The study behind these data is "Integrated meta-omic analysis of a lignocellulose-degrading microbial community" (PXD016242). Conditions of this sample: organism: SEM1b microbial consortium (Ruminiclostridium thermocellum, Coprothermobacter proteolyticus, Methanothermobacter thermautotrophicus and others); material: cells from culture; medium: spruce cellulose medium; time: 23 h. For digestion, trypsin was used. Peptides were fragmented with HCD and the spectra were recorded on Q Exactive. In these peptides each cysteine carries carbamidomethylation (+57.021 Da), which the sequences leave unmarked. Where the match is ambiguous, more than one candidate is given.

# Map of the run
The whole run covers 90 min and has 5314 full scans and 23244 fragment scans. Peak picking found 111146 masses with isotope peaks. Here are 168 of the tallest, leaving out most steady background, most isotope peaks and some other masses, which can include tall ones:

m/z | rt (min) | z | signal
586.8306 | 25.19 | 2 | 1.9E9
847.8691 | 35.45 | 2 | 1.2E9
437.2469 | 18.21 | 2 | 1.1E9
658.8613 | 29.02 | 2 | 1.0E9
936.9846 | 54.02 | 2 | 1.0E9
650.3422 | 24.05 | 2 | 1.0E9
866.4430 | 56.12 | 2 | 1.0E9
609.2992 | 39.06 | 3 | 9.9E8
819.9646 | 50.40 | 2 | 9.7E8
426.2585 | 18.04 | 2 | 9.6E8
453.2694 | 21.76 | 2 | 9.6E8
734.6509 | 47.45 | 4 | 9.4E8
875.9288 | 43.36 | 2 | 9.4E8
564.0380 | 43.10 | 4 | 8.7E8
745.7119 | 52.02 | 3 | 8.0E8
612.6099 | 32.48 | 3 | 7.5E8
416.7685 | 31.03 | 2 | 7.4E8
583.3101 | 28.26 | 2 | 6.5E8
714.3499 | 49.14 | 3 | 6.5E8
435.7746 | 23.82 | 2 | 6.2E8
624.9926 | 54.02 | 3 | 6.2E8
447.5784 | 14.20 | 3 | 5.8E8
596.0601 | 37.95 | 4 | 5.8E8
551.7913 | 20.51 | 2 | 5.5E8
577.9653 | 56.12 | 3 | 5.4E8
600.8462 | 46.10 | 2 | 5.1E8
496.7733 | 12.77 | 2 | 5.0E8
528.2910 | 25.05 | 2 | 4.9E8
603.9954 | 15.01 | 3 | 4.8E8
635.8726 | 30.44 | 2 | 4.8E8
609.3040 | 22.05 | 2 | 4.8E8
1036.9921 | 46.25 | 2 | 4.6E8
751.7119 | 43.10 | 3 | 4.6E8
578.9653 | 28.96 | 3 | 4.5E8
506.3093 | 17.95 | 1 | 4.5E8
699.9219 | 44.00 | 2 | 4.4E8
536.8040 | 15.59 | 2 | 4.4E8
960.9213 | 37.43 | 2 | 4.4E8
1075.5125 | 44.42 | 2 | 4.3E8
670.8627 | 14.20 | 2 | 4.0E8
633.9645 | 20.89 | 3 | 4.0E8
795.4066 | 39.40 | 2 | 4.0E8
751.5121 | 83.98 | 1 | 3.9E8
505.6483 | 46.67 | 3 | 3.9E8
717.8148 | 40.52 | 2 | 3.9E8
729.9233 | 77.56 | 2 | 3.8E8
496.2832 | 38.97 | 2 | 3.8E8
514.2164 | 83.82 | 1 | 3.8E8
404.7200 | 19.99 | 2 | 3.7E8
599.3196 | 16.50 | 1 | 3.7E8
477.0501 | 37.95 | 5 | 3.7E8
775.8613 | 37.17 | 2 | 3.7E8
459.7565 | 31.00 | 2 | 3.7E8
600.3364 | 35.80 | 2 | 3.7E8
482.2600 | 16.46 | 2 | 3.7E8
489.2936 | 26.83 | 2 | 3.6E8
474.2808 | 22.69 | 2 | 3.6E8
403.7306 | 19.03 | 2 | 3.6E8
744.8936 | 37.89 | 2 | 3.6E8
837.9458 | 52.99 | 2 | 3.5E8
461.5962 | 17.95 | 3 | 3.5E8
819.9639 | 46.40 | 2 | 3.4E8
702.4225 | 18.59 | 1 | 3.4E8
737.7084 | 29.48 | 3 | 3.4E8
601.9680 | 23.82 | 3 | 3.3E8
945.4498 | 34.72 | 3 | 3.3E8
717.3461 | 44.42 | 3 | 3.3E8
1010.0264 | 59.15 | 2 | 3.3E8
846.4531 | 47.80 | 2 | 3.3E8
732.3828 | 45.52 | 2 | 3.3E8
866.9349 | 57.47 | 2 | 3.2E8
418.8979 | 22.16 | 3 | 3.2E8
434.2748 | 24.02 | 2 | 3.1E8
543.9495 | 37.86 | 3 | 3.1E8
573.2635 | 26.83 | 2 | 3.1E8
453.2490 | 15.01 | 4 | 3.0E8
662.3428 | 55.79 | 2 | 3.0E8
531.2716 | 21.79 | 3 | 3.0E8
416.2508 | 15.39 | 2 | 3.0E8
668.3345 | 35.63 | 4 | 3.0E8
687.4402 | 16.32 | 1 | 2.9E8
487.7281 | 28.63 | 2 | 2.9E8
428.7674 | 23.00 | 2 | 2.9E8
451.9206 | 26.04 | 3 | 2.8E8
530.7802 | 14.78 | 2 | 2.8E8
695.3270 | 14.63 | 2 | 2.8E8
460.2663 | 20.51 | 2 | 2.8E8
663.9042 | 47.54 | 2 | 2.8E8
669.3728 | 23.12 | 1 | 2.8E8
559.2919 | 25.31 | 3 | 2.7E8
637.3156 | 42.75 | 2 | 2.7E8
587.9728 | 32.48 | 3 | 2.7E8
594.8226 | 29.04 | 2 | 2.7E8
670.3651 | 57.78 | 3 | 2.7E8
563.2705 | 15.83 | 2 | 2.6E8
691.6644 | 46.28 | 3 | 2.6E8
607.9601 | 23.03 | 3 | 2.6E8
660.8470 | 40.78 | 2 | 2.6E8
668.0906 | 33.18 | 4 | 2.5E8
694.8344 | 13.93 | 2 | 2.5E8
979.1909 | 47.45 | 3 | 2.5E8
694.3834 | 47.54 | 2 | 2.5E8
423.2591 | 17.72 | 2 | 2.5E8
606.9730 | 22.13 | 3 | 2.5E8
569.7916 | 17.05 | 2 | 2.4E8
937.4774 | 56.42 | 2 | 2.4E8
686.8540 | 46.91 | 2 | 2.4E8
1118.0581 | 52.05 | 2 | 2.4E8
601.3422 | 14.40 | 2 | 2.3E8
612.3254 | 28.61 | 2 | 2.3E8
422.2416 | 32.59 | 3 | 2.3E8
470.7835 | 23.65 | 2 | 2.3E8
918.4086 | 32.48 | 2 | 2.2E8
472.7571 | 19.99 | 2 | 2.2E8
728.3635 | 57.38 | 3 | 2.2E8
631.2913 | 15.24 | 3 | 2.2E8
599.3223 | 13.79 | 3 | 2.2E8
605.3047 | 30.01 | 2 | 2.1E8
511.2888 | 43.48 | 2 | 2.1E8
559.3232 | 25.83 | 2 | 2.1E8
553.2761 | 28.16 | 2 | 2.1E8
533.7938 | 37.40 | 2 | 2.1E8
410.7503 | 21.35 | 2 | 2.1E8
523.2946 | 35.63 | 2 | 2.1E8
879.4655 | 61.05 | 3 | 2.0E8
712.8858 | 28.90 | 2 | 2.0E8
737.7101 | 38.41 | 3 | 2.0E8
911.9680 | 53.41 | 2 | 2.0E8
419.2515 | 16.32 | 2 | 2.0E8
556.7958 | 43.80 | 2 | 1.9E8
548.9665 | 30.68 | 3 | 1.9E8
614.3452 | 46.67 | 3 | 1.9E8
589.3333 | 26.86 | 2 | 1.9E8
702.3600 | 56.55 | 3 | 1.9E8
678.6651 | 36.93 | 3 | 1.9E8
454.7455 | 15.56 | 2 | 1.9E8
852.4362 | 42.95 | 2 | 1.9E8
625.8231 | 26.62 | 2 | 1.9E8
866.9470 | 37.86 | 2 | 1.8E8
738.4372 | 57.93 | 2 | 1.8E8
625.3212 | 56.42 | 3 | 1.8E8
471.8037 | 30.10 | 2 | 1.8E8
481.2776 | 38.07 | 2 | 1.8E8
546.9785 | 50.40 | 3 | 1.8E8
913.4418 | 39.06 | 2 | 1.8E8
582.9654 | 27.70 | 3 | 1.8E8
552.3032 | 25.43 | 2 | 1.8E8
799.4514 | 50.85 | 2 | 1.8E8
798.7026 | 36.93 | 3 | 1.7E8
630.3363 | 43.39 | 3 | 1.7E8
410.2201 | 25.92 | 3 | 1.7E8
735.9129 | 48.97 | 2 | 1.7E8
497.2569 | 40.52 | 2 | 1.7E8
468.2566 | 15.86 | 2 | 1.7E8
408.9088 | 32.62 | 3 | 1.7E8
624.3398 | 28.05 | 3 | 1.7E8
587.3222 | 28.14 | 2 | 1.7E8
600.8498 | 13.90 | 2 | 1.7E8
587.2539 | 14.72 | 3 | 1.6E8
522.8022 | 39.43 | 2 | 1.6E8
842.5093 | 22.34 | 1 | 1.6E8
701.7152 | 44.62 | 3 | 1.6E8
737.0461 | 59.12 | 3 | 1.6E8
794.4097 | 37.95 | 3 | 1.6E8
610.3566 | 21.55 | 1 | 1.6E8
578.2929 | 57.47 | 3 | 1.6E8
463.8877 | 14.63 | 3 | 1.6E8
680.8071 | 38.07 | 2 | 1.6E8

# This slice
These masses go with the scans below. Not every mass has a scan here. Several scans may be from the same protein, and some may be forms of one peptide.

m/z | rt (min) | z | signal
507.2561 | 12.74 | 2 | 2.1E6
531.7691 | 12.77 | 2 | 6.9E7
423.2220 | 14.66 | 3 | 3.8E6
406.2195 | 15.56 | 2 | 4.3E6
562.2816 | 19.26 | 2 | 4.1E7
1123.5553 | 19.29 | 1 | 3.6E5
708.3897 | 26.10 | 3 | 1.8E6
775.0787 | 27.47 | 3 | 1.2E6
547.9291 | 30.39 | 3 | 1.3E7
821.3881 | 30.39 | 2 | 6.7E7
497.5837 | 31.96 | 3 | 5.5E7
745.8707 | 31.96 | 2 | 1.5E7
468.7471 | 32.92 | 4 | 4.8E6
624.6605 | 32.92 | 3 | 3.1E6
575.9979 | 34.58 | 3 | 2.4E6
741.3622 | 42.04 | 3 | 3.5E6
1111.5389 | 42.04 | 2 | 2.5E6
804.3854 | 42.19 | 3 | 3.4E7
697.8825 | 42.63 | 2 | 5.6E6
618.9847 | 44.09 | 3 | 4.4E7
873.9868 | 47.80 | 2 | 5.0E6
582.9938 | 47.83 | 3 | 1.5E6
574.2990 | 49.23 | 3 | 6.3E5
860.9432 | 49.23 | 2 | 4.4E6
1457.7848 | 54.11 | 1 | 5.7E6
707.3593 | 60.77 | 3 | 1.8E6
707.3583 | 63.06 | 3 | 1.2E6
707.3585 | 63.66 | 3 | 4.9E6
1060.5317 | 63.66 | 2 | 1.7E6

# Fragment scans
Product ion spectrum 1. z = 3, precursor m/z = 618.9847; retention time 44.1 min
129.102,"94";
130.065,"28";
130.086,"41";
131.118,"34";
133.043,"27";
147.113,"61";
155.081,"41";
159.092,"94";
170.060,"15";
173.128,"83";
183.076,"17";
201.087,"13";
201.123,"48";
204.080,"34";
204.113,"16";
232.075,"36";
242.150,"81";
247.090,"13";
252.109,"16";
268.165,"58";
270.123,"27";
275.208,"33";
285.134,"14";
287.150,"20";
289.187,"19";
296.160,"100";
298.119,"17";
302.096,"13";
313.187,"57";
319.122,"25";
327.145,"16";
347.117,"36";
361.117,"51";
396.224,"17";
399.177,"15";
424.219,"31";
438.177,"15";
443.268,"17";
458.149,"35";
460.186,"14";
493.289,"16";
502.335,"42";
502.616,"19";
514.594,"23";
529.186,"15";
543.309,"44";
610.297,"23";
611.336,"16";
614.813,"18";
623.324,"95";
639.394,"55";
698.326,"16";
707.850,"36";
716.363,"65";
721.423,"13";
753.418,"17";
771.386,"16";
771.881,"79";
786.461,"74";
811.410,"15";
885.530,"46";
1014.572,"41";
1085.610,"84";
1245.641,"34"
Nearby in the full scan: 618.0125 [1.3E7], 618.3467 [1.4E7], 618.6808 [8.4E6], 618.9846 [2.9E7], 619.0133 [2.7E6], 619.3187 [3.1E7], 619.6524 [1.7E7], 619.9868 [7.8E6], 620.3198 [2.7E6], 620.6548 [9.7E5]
Rank 1: [-17.0265]-QALQWCAEVFHNLKK (very strong)
Ions assigned:
296.160,b3
623.324,y10^2
129.102,y1-H2O
159.092,imm. W
1085.610,y9
242.150,LQ internal
771.881,y12-NH3^2
786.461,y6
716.363,y11^2
147.113,y1
268.165,a3
313.187,ALQ internal
639.394,y5
361.117,CAE internal
885.530,y7
543.309,y9^2
502.335,y4
155.081,a2
1014.572,y8
130.086,y1-NH3
707.850,y11-NH3^2
347.117,WC internal
232.075,CA internal
204.080,CA-CO internal
1245.641,y10
275.208,y2
424.219,b4
133.043,imm. C(cam)
319.122,WC-CO internal
610.297,b5
614.813,y10-NH3^2
443.268,y7^2
396.224,a4
183.076,b2
252.109,HN internal
771.386,y12-H2O^2
493.289,HNLK internal
399.177,FHN internal
285.134,FH internal
460.186,CAEV internal
201.087,AE internal

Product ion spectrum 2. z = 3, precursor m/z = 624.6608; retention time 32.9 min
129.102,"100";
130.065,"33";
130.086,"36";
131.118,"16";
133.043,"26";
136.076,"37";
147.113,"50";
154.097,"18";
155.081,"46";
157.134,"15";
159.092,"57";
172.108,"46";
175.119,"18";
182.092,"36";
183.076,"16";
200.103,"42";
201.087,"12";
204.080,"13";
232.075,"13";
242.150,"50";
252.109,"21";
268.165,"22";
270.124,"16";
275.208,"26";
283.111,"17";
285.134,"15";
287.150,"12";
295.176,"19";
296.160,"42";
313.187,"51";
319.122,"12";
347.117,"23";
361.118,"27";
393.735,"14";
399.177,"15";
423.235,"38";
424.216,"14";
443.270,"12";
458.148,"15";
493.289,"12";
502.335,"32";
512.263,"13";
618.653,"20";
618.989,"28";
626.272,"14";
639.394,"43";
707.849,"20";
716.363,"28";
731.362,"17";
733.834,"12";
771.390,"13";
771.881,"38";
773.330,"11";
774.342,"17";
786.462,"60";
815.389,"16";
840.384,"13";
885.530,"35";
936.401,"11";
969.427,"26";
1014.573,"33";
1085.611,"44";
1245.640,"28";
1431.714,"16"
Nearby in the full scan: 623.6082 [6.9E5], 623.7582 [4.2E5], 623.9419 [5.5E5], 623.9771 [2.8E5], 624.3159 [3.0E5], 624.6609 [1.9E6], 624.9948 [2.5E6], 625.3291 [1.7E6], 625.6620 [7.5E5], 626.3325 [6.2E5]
Relative to scan 1, the neutral mass is about 17.03 Da heavier. Shared peaks include that scan's y5, y6, y7, y7^2, y8, y9, y10 and y11^2. Shifted by that mass: scan 1's b2 to 200.103, b3 to 313.187.
Rank 1: QALQWCAEVFHNLKK (very strong)
Ions assigned:
129.102,y1-H2O
786.462,y6
159.092,imm. W
313.187,b3
242.150,LQ internal
147.113,y1
172.108,a2
1085.611,y9
639.394,y5
200.103,b2
296.160,b3-NH3
771.881,y12-NH3^2
423.235,b4-H2O
182.092,b2-H2O
130.086,y1-NH3
885.530,y7
1014.573,y8
502.335,y4
618.989,precursor-H2O^3+i
716.363,y11^2
1245.640,y10
361.118,CAE internal
969.427,b8-H2O
133.043,imm. C(cam)
275.208,y2
347.117,WC internal
252.109,HN internal
618.653,precursor-H2O^3
707.849,y11-NH3^2
295.176,b3-H2O
183.076,b2-NH3
1431.714,y11
285.134,FH internal
399.177,FHN internal
393.735,y6^2
424.216,b4-NH3
512.263,FHNL internal
232.075,CA internal
204.080,CA-CO internal
840.384,b7-H2O
771.390,y12-H2O^2
319.122,WC-CO internal
733.834,b12-H2O^2
493.289,HNLK internal
201.087,AE internal
443.270,y7^2

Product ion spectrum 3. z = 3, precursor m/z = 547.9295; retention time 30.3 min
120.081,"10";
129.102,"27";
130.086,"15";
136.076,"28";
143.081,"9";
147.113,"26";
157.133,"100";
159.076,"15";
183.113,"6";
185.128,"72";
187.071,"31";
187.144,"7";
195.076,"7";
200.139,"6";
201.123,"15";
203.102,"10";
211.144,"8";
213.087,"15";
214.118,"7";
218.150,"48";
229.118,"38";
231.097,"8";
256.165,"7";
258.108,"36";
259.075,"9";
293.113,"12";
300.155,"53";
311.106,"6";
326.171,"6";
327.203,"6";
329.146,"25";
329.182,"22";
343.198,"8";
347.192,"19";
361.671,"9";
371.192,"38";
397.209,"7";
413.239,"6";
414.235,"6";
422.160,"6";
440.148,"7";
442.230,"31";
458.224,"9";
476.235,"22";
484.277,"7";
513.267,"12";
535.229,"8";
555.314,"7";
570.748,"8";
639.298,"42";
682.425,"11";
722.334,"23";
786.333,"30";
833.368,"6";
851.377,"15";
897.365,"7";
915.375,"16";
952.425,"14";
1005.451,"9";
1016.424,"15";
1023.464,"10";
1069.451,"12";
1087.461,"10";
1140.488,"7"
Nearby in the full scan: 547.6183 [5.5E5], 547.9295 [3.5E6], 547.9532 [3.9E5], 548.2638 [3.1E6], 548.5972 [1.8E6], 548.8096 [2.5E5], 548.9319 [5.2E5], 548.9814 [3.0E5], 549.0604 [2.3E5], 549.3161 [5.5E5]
Rank 1: LAIDAAATEM[+15.9949]YEEAK (very strong)
Ions assigned:
157.133,a2
185.128,b2
300.155,AID internal
218.150,y2
639.298,y5
229.118,ID internal
371.192,AIDA internal
258.108,DAA internal
187.071,DA internal
786.333,y6
136.076,imm. Y
129.102,y1-H2O
147.113,y1
329.146,DAAA internal
722.334,y6-CH4SO
329.182,y3-H2O
476.235,y4
347.192,y3
915.375,y7
201.123,y2-NH3
1016.424,y8
851.377,y7-CH4SO
130.086,y1-NH3
159.076,DA-CO internal
213.087,TE-H2O internal
952.425,y8-CH4SO
1069.451,y9-H2O
293.113,YE internal
1087.461,y9
1023.464,y9-CH4SO
203.102,TE-CO internal
143.081,AA internal
458.224,y4-H2O
231.097,TE internal
535.229,y9-H2O^2
570.748,y10-H2O^2
555.314,b6
440.148,EM[+15.9949]Y internal
484.277,b5
1140.488,y10-H2O
897.365,y7-H2O
214.118,AAA internal
200.139,y2-H2O
311.106,M[+15.9949]Y internal
413.239,b4

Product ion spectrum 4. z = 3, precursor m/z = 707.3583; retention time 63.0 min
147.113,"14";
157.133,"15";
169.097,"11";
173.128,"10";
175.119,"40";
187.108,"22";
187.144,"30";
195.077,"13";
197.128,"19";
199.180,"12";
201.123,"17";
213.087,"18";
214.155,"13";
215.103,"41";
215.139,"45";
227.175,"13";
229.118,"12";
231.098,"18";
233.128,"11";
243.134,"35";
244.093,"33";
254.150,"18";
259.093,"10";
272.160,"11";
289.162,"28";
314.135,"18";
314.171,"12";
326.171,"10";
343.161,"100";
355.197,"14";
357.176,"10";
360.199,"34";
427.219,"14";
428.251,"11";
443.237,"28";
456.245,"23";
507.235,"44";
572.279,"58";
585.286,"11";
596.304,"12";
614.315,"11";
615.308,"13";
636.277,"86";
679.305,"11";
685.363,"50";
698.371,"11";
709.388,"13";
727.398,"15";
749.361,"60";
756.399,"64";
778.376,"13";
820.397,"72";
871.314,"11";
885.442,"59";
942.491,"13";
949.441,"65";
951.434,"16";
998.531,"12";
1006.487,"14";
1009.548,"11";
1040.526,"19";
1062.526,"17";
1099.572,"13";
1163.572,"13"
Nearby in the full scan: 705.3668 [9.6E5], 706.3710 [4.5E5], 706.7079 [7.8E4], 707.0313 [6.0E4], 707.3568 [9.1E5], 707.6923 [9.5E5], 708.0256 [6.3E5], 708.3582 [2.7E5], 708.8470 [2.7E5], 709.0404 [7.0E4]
Rank 1: VN[+0.9840]QIGTLTETLEAIEM[+15.9949]ANR (strong)
Ions assigned:
343.161,b3
636.277,y5
820.397,y7
949.441,y8
756.399,y7-CH4SO
749.361,y6
885.442,y8-CH4SO
572.279,y5-CH4SO
685.363,y6-CH4SO
215.139,TL internal
507.235,y4
215.103,b2
175.119,y1
243.134,LE internal
360.199,y3
244.093,N[+0.9840]Q internal
187.144,TL-CO internal
443.237,y4-CH4SO
289.162,y2
456.245,b4
187.108,a2
197.128,TL-H2O internal
1040.526,b10-H2O
213.087,TE-H2O internal
254.150,IGT-H2O internal
231.098,TE internal
1062.526,y9
727.398,b7
1099.572,y10-CH4SO
709.388,b7-H2O
1163.572,y10
998.531,y9-CH4SO
596.304,b6-H2O
314.171,LEA internal
272.160,IGT internal
614.315,b6
428.251,a4
357.176,N[+0.9840]QI internal

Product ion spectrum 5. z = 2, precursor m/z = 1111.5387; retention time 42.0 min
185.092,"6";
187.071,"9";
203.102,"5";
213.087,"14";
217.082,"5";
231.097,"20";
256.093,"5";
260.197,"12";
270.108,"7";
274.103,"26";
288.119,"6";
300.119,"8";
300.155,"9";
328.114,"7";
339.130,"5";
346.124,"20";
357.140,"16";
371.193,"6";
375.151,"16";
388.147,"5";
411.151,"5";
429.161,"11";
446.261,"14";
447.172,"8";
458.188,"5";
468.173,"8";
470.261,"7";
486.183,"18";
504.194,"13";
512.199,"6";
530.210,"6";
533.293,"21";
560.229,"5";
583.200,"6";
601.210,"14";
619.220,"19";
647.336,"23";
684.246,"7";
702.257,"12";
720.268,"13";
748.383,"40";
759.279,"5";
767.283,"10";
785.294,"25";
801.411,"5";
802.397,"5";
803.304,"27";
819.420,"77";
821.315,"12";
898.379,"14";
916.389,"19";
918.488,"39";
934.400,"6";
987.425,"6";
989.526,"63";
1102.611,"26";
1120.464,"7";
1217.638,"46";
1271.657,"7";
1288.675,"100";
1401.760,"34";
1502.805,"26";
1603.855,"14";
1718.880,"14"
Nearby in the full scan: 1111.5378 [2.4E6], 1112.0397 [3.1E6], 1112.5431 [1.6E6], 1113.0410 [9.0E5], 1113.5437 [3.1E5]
Rank 1: SGETEDTTIADIAVATNSGQ[+0.9840]IK (strong)
Ions assigned:
1288.675,y13
819.420,y8
989.526,y10
1217.638,y12
748.383,y7
918.488,y9
1401.760,y14
803.304,b8-H2O
1502.805,y15
1102.611,y11
274.103,b3
647.336,y6
533.293,y5
231.097,ET internal
346.124,TED internal
916.389,b9-H2O
619.220,b6
486.183,b5-H2O
357.140,b4-H2O
375.151,b4
213.087,ET-H2O internal
1718.880,y17
601.210,b6-H2O
446.261,y4
1603.855,y16
720.268,b7
504.194,b5
260.197,y2
702.257,b7-H2O
821.315,b8
300.155,IAD internal
187.071,GE internal
447.172,TEDT internal
328.114,TED-H2O internal
1120.464,b11
1271.657,y13-NH3
270.108,GET-H2O internal
371.193,ADIA internal
288.119,GET internal
987.425,b10-H2O
934.400,b9
185.092,TT-H2O internal
203.102,TT internal
217.082,DT internal
802.397,y8-NH3
388.147,NSGQ[+0.9840] internal
256.093,b3-H2O
801.411,y8-H2O

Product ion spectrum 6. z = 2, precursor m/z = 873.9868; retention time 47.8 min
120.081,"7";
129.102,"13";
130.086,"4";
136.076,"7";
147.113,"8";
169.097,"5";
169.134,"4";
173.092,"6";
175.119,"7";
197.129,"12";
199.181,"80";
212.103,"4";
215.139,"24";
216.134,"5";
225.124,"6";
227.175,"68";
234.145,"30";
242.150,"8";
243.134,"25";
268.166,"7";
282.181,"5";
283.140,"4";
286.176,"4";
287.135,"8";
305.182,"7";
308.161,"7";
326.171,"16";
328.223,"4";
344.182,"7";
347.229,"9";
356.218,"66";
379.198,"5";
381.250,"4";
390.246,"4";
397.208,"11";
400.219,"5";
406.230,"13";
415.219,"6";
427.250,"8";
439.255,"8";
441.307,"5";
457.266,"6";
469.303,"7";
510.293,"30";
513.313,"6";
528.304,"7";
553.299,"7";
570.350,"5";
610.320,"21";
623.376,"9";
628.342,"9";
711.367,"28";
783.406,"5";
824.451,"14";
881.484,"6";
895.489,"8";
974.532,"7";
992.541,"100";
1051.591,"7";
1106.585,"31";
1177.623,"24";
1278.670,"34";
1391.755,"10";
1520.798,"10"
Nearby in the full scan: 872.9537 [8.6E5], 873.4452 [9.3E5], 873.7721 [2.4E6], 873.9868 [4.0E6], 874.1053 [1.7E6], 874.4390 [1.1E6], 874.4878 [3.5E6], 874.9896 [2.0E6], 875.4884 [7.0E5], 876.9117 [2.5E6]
Rank 1: LIEITANPALTGFTASK (very strong)
Ions assigned:
992.541,y10
199.181,a2
227.175,b2
356.218,b3
1278.670,y13
1106.585,y11
234.145,y2
711.367,y7
243.134,IE internal
215.139,IT internal
1177.623,y12
610.320,y6
326.171,EIT-H2O internal
824.451,y8
406.230,y4
129.102,y1-H2O
197.129,IT-H2O internal
1391.755,y14
1520.798,y15
623.376,b6-H2O
147.113,y1
287.135,TAN internal
895.489,y9
268.166,ITA-H2O internal
344.182,EIT internal
120.081,imm. F
974.532,y10-H2O
305.182,y3
553.299,y5
469.303,b4
457.266,IEIT internal
173.092,TA internal
415.219,EITA internal
225.124,IE-H2O internal
169.097,PA internal
282.181,PAL internal
570.350,b5
400.219,ITAN internal
441.307,a4
216.134,y2-H2O
328.223,a3
130.086,y1-NH3
286.176,ITA internal
212.103,NP internal
283.140,ANP internal

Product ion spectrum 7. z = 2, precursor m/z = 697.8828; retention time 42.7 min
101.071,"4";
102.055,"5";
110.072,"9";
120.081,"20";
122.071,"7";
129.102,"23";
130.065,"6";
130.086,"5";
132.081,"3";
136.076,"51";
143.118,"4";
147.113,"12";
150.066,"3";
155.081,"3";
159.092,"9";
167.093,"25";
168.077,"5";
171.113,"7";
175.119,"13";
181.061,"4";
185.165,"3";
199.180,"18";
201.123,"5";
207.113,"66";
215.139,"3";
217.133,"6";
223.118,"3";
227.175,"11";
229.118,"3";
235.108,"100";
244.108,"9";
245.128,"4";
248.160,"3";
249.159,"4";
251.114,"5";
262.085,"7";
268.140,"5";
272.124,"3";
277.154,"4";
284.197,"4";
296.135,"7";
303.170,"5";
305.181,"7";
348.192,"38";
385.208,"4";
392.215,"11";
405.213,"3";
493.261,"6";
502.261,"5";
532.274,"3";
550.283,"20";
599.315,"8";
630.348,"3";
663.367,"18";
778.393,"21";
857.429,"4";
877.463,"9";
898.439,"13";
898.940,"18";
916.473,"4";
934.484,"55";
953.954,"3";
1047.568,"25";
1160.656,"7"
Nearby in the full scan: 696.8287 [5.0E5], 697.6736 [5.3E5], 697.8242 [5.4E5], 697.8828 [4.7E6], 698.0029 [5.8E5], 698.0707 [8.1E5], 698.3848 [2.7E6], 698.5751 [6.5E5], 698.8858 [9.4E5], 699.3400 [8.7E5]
Rank 1: AYLLGVDIGTSGTK (very strong)
Ions assigned:
235.108,b2
207.113,a2
934.484,y10
136.076,imm. Y
348.192,b3
1047.568,y11
129.102,y1-H2O
778.393,y8
550.283,y6
199.180,LL-CO internal
663.367,y7
147.113,y1
227.175,LL internal
392.215,y4
877.463,y9
1160.656,y12
171.113,LG internal
305.181,y3
493.261,y5
201.123,DI-CO internal
130.086,y1-NH3
916.473,y10-H2O
249.159,YL-CO internal
277.154,YL internal
385.208,LGVD internal
284.197,LLG internal
143.118,LG-CO internal
248.160,y2
272.124,GVD internal
532.274,y6-H2O
229.118,DI internal

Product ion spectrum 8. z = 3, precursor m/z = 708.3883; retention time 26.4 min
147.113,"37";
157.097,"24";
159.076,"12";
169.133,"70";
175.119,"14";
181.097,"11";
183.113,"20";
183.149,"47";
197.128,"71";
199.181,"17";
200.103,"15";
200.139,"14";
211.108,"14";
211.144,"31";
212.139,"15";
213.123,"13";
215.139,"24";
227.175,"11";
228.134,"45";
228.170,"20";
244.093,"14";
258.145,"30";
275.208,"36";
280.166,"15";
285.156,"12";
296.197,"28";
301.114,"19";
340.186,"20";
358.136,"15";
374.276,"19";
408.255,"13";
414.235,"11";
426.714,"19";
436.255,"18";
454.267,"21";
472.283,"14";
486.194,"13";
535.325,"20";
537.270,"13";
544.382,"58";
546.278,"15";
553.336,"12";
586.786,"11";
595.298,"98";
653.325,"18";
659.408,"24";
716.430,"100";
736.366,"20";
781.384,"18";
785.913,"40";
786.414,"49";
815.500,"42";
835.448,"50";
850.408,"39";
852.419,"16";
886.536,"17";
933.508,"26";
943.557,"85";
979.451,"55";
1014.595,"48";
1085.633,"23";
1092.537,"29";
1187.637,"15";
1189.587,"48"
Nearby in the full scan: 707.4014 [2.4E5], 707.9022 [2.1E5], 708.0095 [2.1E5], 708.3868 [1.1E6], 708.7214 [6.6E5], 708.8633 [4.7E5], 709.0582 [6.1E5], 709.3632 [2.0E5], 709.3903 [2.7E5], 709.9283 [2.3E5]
Rank 1: VGTPVVGGAGDQAAGAVGN[+0.9840]GIVKK (very strong)
Ions assigned:
716.430,y7
943.557,y10
197.128,PV internal
169.133,PV-CO internal
544.382,y5
835.448,y19^2
786.414,y18^2+i
1014.595,y11
228.134,GAV internal
815.500,y8
785.913,y18^2
147.113,y1
275.208,y2
258.145,b3
1092.537,b13-NH3
296.197,PVV internal
933.508,y21^2
157.097,b2
659.408,y6
1085.633,y12
454.267,b5
535.325,b6-H2O
228.170,VK internal
301.114,GDQ internal
374.276,y3
436.255,b5-H2O
886.536,y9
200.103,QA internal
472.283,y10^2
244.093,DQ internal
408.255,y8^2
553.336,b6
159.076,GT internal
285.156,VGGA internal

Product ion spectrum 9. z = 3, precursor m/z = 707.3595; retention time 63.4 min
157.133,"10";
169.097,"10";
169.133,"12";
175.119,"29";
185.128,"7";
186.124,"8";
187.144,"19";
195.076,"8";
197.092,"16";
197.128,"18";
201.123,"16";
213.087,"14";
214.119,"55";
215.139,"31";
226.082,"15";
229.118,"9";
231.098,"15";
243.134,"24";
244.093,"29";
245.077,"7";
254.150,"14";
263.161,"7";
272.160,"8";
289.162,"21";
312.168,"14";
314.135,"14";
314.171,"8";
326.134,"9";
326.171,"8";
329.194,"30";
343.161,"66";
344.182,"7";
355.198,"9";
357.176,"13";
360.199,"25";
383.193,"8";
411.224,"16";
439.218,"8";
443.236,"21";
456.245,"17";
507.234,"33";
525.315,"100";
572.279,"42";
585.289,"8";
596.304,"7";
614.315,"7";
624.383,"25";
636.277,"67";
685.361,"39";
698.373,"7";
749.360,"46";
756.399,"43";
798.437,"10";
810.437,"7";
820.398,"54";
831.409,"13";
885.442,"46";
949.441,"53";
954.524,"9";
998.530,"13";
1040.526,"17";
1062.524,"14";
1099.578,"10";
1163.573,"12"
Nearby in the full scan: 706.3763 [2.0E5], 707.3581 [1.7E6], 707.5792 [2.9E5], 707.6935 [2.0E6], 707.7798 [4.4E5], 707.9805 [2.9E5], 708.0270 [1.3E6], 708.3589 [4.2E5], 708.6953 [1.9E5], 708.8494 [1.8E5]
The same precursor as scan 4 and at about the same time. A modification may sit on another residue here, which would move the fragments between the two sites. Recurring here: that scan's y3, y4, y5, y6, y7, y8, y9 and y10.
Rank 1: VNQ[+0.9840]IGTLTETLEAIEM[+15.9949]ANR (very strong)
Ions assigned:
636.277,y5
343.161,b3
214.119,b2
820.398,y7
949.441,y8
749.360,y6
885.442,y8-CH4SO
756.399,y7-CH4SO
572.279,y5-CH4SO
685.361,y6-CH4SO
507.234,y4
215.139,TL internal
244.093,NQ[+0.9840] internal
175.119,y1
360.199,y3
243.134,Q[+0.9840]I internal
289.162,y2
443.236,y4-CH4SO
187.144,TL-CO internal
197.128,TL-H2O internal
1040.526,b10-H2O
456.245,b4
197.092,b2-NH3
231.098,TE internal
1062.524,y9
254.150,IGT-H2O internal
213.087,TE-H2O internal
357.176,NQ[+0.9840]I internal
998.530,y9-CH4SO
1163.573,y10
157.133,AI-CO internal
1099.578,y10-CH4SO
326.134,b3-NH3
186.124,a2
326.171,LTE-H2O internal
272.160,IGT internal
314.171,LEA internal
439.218,b4-NH3
344.182,LTE internal
614.315,b6
185.128,AI internal
596.304,b6-H2O
810.437,b8-H2O

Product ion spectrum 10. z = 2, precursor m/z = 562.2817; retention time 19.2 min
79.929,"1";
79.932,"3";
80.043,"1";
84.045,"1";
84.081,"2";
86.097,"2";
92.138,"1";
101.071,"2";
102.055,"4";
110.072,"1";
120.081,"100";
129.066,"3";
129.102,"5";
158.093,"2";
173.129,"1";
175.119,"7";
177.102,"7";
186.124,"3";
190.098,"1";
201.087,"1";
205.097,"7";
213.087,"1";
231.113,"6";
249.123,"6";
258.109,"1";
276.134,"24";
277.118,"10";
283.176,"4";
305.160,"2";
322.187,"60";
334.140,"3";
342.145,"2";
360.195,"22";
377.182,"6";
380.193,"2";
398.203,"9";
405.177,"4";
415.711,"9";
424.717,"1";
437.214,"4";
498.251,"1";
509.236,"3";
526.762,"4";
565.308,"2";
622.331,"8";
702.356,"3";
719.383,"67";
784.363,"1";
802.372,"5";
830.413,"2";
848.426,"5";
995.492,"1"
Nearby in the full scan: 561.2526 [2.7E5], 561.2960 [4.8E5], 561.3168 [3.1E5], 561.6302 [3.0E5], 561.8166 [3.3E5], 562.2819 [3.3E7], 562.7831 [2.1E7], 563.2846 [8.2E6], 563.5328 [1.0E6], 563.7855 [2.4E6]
Rank 1: AGFEPGKDFR (very strong)
Ions assigned:
120.081,imm. F
719.383,y6
322.187,y2
276.134,b3
360.195,y6^2
277.118,FE internal
398.203,PGKD internal
415.711,y7-H2O^2
622.331,y5
205.097,GF internal
177.102,GF-CO internal
175.119,y1
249.123,FE-CO internal
377.182,a4
848.426,y7
802.372,b8
102.055,imm. E
405.177,b4
283.176,PGK internal
526.762,y9^2
437.214,y3
129.066,b2
334.140,GFE internal
186.124,GK internal
702.356,y6-NH3
305.160,y2-NH3
830.413,y7-H2O
101.071,a2
565.308,y4
84.081,imm. K-NH3
158.093,y1-NH3
995.492,y8
784.363,b8-H2O
498.251,y8^2
84.045,imm. E-H2O
424.717,y7^2

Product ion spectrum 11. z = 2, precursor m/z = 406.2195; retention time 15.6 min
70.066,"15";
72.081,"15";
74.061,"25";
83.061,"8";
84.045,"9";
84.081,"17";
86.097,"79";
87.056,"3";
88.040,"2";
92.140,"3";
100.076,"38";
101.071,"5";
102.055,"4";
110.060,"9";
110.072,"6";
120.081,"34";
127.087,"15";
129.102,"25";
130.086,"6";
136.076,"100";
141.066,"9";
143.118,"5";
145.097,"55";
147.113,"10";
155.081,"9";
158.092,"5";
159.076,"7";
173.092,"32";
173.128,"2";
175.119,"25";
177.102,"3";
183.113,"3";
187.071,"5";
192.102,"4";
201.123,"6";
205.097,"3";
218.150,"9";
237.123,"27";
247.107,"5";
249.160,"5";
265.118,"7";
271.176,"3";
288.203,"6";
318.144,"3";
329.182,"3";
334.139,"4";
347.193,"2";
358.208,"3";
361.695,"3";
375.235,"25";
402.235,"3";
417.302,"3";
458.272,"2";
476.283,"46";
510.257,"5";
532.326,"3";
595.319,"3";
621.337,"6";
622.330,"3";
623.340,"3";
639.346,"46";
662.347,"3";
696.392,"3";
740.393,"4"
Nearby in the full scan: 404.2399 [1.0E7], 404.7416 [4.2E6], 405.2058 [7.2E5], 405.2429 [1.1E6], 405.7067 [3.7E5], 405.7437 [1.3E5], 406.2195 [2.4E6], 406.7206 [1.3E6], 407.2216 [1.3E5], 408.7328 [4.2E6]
Rank 1: ATYTSIR (very strong)
Ions assigned:
136.076,imm. Y
86.097,imm. L/I
145.097,a2
639.346,y5
476.283,y4
173.092,b2
237.123,TY-CO internal
74.061,imm. T
175.119,y1
375.235,y3
155.081,b2-H2O
265.118,TY internal
201.123,SI internal
288.203,y2
621.337,y5-H2O
247.107,TY-H2O internal
158.092,y1-NH3
740.393,y6
361.695,y6-H2O^2
318.144,b3-H2O
358.208,y3-NH3
271.176,y2-NH3
183.113,SI-H2O internal
458.272,y4-H2O
173.128,SI-CO internal

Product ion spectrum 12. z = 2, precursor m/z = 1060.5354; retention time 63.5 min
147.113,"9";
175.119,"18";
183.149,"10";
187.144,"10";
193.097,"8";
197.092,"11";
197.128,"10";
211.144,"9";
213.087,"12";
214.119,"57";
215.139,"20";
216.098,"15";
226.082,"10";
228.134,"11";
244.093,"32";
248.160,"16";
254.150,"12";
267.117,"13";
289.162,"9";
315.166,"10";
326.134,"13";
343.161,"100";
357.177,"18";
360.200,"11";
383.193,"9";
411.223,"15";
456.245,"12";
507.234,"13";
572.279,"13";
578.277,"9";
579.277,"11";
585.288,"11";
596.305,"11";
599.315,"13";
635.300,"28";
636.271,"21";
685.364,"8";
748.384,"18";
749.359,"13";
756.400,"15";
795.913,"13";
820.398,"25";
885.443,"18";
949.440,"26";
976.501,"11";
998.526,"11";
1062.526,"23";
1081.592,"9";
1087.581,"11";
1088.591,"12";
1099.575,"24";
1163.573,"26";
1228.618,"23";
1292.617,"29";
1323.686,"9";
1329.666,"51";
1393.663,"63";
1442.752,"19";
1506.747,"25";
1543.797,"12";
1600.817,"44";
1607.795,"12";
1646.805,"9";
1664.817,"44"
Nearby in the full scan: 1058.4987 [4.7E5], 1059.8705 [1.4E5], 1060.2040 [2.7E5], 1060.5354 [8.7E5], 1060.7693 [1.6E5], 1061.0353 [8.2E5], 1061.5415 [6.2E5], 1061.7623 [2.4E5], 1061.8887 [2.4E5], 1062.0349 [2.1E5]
Same neutral mass as scan 9, in a different charge state and at about the same time. The peaks in common include that scan's y3, y4, y5, y6, y7, y8, y9 and y10.
Rank 1: VNQ[+0.9840]IGTLTETLEAIEM[+15.9949]ANR (very strong)
Ions assigned:
343.161,b3
1393.663,y12
214.119,b2
1329.666,y12-CH4SO
1600.817,y15-CH4SO
1664.817,y15
244.093,NQ[+0.9840] internal
1292.617,y11
1163.573,y10
949.440,y8
820.398,y7
1506.747,y13
1099.575,y10-CH4SO
1228.618,y11-CH4SO
1062.526,y9
636.271,y5
215.139,TL internal
1442.752,y13-CH4SO
357.177,NQ[+0.9840]I internal
175.119,y1
885.443,y8-CH4SO
216.098,NQ[+0.9840]-CO internal
756.400,y7-CH4SO
326.134,b3-NH3
749.359,y6
507.234,y4
572.279,y5-CH4SO
456.245,b4
1607.795,y14
1543.797,y14-CH4SO
197.092,b2-NH3
998.526,y9-CH4SO
360.200,y3
596.305,b6-H2O
315.166,a3
197.128,TL-H2O internal
187.144,TL-CO internal
289.162,y2
1646.805,y15-H2O
685.364,y6-CH4SO

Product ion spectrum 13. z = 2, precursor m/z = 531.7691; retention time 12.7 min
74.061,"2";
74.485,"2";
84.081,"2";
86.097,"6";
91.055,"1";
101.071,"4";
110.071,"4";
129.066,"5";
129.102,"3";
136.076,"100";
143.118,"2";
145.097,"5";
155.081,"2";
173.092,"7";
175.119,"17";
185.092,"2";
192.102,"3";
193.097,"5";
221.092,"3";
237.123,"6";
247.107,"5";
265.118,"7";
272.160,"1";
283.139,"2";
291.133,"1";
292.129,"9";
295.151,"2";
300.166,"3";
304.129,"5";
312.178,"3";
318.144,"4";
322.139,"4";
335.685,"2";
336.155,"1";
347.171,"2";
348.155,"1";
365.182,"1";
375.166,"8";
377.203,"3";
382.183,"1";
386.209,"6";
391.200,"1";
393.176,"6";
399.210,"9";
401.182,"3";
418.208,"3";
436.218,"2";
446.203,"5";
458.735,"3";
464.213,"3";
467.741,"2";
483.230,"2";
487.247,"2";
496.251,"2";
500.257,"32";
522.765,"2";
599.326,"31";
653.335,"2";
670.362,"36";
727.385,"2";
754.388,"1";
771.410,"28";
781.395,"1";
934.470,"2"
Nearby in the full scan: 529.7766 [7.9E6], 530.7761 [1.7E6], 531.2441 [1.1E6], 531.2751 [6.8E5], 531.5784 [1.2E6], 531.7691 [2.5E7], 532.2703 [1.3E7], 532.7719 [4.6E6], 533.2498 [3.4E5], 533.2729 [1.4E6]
Rank 1: AGYTAVTSHR (very strong)
Ions assigned:
136.076,imm. Y
670.362,y6
500.257,y4
599.326,y5
771.410,y7
175.119,y1
292.129,b3
399.210,y3
375.166,b4-H2O
173.092,TA internal
265.118,YT internal
237.123,YT-CO internal
393.176,b4
386.209,y7^2
247.107,YT-H2O internal
446.203,b5-H2O
304.129,GYT-H2O internal
193.097,GY-CO internal
129.066,b2
145.097,TA-CO internal
322.139,GYT internal
318.144,YTA-H2O internal
101.071,a2
110.071,imm. H
312.178,y2
464.213,b5
458.735,y8-H2O^2
377.203,y7-H2O^2
221.092,GY internal
300.166,y5^2
522.765,precursor-H2O^2
487.247,y9-H2O^2
335.685,y6^2
653.335,y6-NH3
155.081,TA-H2O internal
496.251,y9^2
74.061,imm. T
436.218,a5
295.151,y2-NH3
467.741,y8^2
934.470,y8
483.230,y4-NH3
754.388,y7-NH3
365.182,a4
336.155,YTA internal
272.160,TAV internal
382.183,y3-NH3

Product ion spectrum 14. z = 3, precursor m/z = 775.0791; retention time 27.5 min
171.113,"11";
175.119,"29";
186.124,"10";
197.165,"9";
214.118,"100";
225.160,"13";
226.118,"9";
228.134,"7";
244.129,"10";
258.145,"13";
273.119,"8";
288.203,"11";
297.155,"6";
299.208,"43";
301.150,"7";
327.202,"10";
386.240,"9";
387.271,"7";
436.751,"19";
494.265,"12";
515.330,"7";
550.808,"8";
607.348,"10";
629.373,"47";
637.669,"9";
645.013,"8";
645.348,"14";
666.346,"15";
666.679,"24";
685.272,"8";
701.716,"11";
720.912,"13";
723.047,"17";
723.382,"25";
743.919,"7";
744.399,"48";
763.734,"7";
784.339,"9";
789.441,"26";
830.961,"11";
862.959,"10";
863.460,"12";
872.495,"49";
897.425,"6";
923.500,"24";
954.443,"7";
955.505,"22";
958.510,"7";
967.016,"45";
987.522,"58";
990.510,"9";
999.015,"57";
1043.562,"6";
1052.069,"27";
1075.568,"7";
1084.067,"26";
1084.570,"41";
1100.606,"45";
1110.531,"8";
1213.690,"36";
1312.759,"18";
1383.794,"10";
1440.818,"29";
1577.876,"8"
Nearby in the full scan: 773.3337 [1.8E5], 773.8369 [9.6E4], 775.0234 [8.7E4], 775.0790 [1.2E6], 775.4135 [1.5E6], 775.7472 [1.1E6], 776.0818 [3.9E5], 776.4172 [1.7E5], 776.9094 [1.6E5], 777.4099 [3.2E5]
Rank 1: GVGLSGQM[+15.9949]HGAVLLDKDNQVLR (very strong)
Ions assigned:
214.118,b3
987.522,y8
999.015,y18^2
872.495,y7
744.399,y6
629.373,y5
967.016,y18-CH4SO^2
1100.606,y9
299.208,a4
1084.570,y20^2+i
1213.690,y10
175.119,y1
1440.818,y13
1052.069,y20-CH4SO^2
789.441,y14^2
1084.067,y20^2
723.382,y20^3+i
923.500,y17-CH4SO^2
955.505,y17^2
436.751,y7^2
1312.759,y11
723.047,y20^3
258.145,GLS internal
720.912,y13^2
863.460,y15^2+i
494.265,y8^2
830.961,y15-CH4SO^2
288.203,y2
171.113,GL internal
1383.794,y12
607.348,y10^2
186.124,a3
327.202,b4
244.129,DK internal
862.959,y15^2
990.510,y18-NH3^2
550.808,y9^2
273.119,SGQ internal
1577.876,y14
1110.531,b12
515.330,y4
228.134,QV internal
387.271,y3

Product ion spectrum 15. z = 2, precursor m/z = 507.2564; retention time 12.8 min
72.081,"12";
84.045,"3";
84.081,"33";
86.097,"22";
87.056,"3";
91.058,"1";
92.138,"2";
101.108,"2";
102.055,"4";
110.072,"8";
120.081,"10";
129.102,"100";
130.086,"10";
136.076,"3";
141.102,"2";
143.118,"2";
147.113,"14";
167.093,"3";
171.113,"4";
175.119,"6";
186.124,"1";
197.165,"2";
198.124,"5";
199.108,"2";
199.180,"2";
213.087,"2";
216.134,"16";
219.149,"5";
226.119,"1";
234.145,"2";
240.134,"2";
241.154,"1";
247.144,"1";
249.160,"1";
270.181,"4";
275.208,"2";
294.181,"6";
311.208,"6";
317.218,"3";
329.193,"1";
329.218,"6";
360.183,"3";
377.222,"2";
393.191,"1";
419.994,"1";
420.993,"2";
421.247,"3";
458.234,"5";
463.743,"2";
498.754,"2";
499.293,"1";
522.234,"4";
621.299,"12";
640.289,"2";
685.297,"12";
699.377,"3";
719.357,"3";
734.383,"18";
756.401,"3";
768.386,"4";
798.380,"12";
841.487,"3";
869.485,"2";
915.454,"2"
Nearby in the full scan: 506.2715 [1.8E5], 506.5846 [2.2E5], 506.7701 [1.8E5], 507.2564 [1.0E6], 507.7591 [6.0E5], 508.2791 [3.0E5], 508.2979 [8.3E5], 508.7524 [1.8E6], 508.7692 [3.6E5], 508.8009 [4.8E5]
Rank 1: SKLYEM[+15.9949]AR (strong)
Ions assigned:
84.081,imm. K-NH3
86.097,imm. L/I
734.383,y6-CH4SO
216.134,b2
798.380,y6
621.299,y5-CH4SO
685.297,y5
329.218,b3
175.119,y1
311.208,b3-H2O
198.124,b2-H2O
458.234,y4-CH4SO
522.234,y4
102.055,imm. E
136.076,imm. Y
84.045,imm. E-H2O
101.108,imm. K
199.108,b2-NH3
463.743,y7^2
329.193,y3-CH4SO
393.191,y3

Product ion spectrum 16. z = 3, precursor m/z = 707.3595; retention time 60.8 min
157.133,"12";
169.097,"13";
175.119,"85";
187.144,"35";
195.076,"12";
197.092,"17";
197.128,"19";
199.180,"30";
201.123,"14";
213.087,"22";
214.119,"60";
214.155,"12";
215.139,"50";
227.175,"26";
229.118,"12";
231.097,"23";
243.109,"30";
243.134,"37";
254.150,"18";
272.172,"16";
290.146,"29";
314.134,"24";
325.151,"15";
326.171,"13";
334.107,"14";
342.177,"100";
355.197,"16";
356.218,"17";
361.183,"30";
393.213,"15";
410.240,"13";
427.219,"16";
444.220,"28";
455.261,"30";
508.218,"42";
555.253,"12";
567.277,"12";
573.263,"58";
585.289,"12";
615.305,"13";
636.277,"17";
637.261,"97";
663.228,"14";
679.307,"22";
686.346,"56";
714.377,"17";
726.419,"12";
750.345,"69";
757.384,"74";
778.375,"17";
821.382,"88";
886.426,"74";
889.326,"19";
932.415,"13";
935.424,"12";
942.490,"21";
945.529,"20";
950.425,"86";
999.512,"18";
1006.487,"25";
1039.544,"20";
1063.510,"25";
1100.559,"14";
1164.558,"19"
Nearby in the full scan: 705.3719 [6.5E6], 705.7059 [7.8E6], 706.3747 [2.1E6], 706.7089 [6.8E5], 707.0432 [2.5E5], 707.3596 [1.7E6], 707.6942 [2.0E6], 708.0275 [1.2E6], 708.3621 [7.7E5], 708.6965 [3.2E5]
Rank 1: VNQIGTLTETLEAIEM[+15.9949]AN[+0.9840]R (very strong)
Ions assigned:
342.177,b3
637.261,y5
821.382,y7
950.425,y8
175.119,y1
757.384,y7-CH4SO
886.426,y8-CH4SO
750.345,y6
214.119,b2
573.263,y5-CH4SO
686.346,y6-CH4SO
215.139,TL internal
508.218,y4
243.134,LE internal
187.144,TL-CO internal
243.109,NQ internal
361.183,y3
455.261,b4
290.146,y2
444.220,y4-CH4SO
1063.510,y9
231.097,TE internal
213.087,TE-H2O internal
1039.544,b10-H2O
1164.558,y10
197.128,TL-H2O internal
999.512,y9-CH4SO
197.092,b2-NH3
325.151,b3-NH3
334.107,M[+15.9949]AN[+0.9840] internal
1100.559,y10-CH4SO
932.415,y8-H2O
726.419,b7

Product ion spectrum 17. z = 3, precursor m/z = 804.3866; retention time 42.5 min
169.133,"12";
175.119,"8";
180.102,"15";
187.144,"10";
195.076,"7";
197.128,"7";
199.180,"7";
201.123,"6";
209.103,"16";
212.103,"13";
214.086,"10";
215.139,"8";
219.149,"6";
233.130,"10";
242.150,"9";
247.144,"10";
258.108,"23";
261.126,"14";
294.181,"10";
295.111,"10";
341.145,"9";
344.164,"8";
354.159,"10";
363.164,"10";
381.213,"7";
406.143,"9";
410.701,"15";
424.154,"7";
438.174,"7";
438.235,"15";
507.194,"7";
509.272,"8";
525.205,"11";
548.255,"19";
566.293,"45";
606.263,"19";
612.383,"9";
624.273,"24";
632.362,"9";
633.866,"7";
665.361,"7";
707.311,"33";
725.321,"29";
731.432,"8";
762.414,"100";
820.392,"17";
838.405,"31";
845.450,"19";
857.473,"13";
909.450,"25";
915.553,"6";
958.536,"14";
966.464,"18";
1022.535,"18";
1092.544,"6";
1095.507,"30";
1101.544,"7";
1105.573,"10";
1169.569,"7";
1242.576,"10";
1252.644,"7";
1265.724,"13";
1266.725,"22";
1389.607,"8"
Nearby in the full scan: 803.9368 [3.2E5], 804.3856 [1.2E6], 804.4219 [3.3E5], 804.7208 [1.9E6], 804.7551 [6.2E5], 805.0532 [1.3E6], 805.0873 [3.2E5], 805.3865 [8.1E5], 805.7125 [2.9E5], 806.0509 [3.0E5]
Rank 1: HADNSVTIQEFMIMPVGASSFK at M+2 (strong)
Ions assigned:
707.311,b7-H2O
838.405,b8
1095.507,b10
725.321,b7
624.273,b6
548.255,b10^2
606.263,b6-H2O
966.464,b9
820.392,b8-H2O
209.103,b2
410.701,b8-H2O^2
525.205,b5
363.164,b7^2
354.159,b7-H2O^2
294.181,y2
1242.576,b11
507.194,b5-H2O
438.174,b4
381.213,y3

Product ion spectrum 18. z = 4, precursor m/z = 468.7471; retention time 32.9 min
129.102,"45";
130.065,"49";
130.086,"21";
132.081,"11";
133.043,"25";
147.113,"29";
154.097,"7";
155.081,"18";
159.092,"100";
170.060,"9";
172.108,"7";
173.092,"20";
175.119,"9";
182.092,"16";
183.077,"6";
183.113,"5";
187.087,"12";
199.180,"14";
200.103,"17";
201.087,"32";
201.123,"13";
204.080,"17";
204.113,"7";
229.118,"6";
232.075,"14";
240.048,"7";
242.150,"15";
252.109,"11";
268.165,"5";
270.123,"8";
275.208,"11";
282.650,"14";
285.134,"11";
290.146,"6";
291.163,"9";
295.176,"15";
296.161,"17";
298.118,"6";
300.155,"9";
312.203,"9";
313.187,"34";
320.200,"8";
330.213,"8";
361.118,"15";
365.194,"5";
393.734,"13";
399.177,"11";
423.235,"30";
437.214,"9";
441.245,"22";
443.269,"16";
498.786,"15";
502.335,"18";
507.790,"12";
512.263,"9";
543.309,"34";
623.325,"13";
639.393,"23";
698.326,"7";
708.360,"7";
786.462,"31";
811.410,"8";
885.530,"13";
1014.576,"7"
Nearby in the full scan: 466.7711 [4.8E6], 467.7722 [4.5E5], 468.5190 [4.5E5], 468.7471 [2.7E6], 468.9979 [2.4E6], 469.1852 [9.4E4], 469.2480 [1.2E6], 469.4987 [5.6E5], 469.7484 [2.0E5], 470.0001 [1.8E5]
Same neutral mass as scan 2, in a different charge state and at about the same time. Recurring here: scan 2's y2, y4, y5, y6, y6^2, y7, y7^2 and y8.
Rank 1: QALQWCAEVFHNLKK (very strong)
Ions assigned:
159.092,imm. W
129.102,y1-H2O
543.309,y9^2
313.187,b3
201.087,AE internal
786.462,y6
423.235,b4-H2O
147.113,y1
133.043,imm. C(cam)
639.393,y5
441.245,b4
130.086,y1-NH3
173.092,AE-CO internal
502.335,y4
204.080,CA-CO internal
296.161,b3-NH3
200.103,b2
182.092,b2-H2O
443.269,y7^2
498.786,y8-H2O^2
242.150,LQ internal
295.176,b3-H2O
361.118,CAE internal
232.075,CA internal
885.530,y7
623.325,y10^2
201.123,EV-CO internal
393.734,y6^2
507.790,y8^2
252.109,HN internal
275.208,y2
285.134,FH internal
399.177,FHN internal
512.263,FHNL internal
300.155,AEV internal
320.200,y5^2
172.108,a2
1014.576,y8
183.077,b2-NH3
229.118,EV internal
365.194,HNL internal

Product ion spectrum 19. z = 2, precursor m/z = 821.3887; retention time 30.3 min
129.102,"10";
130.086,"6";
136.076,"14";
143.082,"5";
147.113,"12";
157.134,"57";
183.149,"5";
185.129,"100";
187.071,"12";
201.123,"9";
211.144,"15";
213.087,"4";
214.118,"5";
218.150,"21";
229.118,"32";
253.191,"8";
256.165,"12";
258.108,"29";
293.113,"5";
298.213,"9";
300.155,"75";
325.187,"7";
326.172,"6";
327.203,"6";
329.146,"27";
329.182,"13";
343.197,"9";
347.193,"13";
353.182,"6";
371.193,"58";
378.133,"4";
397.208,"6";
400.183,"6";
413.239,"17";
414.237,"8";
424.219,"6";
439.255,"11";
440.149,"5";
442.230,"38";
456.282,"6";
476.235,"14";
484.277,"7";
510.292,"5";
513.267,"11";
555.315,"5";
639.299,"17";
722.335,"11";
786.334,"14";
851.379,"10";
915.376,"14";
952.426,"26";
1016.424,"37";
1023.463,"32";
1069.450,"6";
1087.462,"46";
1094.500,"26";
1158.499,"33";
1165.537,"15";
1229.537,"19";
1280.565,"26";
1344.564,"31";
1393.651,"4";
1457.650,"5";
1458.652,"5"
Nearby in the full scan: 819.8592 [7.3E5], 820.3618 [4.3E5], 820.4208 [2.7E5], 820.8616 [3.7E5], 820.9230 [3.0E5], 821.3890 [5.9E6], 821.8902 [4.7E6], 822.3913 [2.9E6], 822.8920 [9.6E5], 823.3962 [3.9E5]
The same neutral mass as scan 3, in a different charge state and at about the same time. Recurring here: scan 3's y2, y3, y4, y5, y6, y7, y8 and y9.
Rank 1: LAIDAAATEM[+15.9949]YEEAK (very strong)
Ions assigned:
185.129,b2
300.155,AID internal
371.193,AIDA internal
157.134,a2
1087.462,y9
1016.424,y8
1158.499,y10
1023.463,y9-CH4SO
229.118,ID internal
1344.564,y12
258.108,DAA internal
329.146,DAAA internal
1094.500,y10-CH4SO
952.426,y8-CH4SO
1280.565,y12-CH4SO
218.150,y2
1229.537,y11
639.299,y5
413.239,b4
1165.537,y11-CH4SO
786.334,y6
476.235,y4
136.076,imm. Y
915.376,y7
329.182,y3-H2O
347.193,y3
187.071,DA internal
147.113,y1
722.335,y6-CH4SO
851.379,y7-CH4SO
129.102,y1-H2O
201.123,y2-NH3
298.213,b3
484.277,b5
130.086,y1-NH3
1069.450,y9-H2O
456.282,a5
555.315,b6
293.113,YE internal
1458.652,y13+i
1457.650,y13
214.118,AAA internal
143.082,AA internal
440.149,EM[+15.9949]Y internal
1393.651,y13-CH4SO
378.133,TEM[+15.9949] internal

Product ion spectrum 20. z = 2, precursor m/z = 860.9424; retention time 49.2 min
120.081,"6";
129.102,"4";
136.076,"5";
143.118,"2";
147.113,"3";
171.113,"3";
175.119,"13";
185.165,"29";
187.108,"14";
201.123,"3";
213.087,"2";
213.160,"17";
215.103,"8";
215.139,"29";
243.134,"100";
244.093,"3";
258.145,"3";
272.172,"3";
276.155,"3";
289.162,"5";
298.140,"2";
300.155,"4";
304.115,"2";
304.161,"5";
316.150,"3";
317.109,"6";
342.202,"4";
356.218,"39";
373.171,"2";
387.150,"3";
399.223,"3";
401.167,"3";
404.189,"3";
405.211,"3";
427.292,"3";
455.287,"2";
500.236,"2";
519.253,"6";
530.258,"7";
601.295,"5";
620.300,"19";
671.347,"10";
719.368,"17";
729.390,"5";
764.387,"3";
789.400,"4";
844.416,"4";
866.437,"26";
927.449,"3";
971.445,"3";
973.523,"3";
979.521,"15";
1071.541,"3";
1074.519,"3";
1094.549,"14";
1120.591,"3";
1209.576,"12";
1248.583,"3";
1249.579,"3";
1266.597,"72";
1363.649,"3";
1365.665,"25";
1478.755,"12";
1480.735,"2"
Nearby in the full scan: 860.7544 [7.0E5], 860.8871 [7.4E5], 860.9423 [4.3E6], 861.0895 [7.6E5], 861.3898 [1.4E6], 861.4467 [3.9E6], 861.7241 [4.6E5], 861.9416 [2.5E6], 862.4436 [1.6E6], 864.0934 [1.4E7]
Rank 1: IQ[+0.9840]LVGDDLFVTNTER (very strong)
Ions assigned:
243.134,b2
1266.597,y11
356.218,b3
215.139,a2
185.165,LV-CO internal
866.437,y7
1365.665,y12
620.300,y5
719.368,y6
213.160,LV internal
979.521,y8
1094.549,y9
175.119,y1
1478.755,y13
1209.576,y10
519.253,y4
120.081,imm. F
304.161,y2
342.202,Q[+0.9840]LV internal
387.150,VGDD internal
1249.579,y11-NH3
427.292,a4
401.167,GDDL internal
201.123,VT internal
405.211,y3
399.223,Q[+0.9840]LVG internal
1248.583,y11-H2O
455.287,b4

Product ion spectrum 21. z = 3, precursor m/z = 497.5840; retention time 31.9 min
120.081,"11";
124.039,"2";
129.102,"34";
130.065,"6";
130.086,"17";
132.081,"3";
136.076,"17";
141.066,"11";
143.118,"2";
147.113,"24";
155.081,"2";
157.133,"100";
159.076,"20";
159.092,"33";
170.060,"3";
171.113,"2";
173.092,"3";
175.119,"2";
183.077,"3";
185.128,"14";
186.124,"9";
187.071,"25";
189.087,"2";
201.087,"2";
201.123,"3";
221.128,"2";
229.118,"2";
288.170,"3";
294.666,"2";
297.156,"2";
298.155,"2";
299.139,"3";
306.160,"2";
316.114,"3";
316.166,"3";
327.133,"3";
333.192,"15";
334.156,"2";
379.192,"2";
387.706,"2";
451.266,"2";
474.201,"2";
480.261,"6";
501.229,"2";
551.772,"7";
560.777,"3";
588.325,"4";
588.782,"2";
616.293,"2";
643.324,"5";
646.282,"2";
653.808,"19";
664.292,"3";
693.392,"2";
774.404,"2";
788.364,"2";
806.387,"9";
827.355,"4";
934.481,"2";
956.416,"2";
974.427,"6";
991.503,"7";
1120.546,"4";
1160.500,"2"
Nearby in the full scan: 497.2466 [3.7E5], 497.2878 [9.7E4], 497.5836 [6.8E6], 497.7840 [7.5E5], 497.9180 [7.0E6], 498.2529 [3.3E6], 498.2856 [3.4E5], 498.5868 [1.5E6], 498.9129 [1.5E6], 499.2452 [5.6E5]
Rank 1: AIGEEGKYYFWK (very strong)
Ions assigned:
157.133,a2
129.102,y1-H2O
159.092,imm. W
187.071,GE internal
147.113,y1
159.076,GE-CO internal
653.808,y10^2
136.076,imm. Y
130.086,y1-NH3
333.192,y2
185.128,b2
120.081,imm. F
806.387,y5
186.124,GK internal
991.503,y7
551.772,y8-H2O^2
480.261,y3
643.324,y4
1120.546,y8
560.777,y8^2
316.166,y2-NH3
327.133,YY internal
299.139,YY-CO internal
316.114,GEE internal
306.160,FW-CO internal
616.293,y9-H2O^2
474.201,YYF internal
143.118,IG-CO internal
334.156,FW internal
934.481,y6
171.113,IG internal

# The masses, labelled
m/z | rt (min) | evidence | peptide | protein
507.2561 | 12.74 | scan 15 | SKLYEM[+15.9949]AR | prfA
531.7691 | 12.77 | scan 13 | AGYTAVTSHR | eno
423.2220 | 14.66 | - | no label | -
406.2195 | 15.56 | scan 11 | ATYTSIR | xylB1
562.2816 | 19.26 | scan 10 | AGFEPGKDFR | eno
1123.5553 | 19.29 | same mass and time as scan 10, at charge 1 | AGFEPGKDFR | eno
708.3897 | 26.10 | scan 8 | VGTPVVGGAGDQAAGAVGN[+0.9840]GIVKK | xylB1
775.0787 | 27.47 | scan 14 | GVGLSGQM[+15.9949]HGAVLLDKDNQVLR | xylB1
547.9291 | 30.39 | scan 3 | LAIDAAATEM[+15.9949]YEEAK | eno
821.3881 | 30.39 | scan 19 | LAIDAAATEM[+15.9949]YEEAK | eno
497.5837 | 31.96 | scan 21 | AIGEEGKYYFWK | eno
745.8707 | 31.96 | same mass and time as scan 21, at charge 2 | AIGEEGKYYFWK | eno
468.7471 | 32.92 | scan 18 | QALQWCAEVFHNLKK | eno
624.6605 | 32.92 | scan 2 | QALQWCAEVFHNLKK | eno
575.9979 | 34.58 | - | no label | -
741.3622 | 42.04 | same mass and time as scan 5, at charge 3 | SGETEDTTIADIAVATNSGQ[+0.9840]IK | eno
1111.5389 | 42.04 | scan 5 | SGETEDTTIADIAVATNSGQ[+0.9840]IK | eno
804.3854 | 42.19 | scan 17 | HADNSVTIQEFMIMPVGASSFK at M+2 | eno
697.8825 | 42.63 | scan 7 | AYLLGVDIGTSGTK | xylB1
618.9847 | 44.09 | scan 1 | [-17.0265]-QALQWCAEVFHNLKK | eno
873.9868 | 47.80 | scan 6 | LIEITANPALTGFTASK | xylB1
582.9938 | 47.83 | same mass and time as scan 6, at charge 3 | LIEITANPALTGFTASK | xylB1
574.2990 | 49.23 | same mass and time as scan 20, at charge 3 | IQ[+0.9840]LVGDDLFVTNTER | eno
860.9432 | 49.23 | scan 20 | IQ[+0.9840]LVGDDLFVTNTER | eno
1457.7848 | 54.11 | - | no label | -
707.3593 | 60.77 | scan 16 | VNQIGTLTETLEAIEM[+15.9949]AN[+0.9840]R | eno
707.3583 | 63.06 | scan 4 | VN[+0.9840]QIGTLTETLEAIEM[+15.9949]ANR | eno
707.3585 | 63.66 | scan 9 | VNQ[+0.9840]IGTLTETLEAIEM[+15.9949]ANR | eno
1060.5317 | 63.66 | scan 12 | VNQ[+0.9840]IGTLTETLEAIEM[+15.9949]ANR | eno

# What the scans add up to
- Scans 1, 2, 3, 4, 5, 9, 10, 12, 13, 16, 17, 18, 19, 20 and 21: 9 peptides of Enolase (eno, L7VLP4, Thermoclostridium stercorarium). These scans cover residues 157-193, 231-267, 316-330 and 347-397 of its 438 residues.
- Scans 6, 7, 8, 11 and 14: 5 peptides of Xylulose kinase (xylB1, L7VMM9, Thermoclostridium stercorarium). These scans cover residues 2-15, 53-59, 74-95, 121-137 and 230-253 of its 508 residues.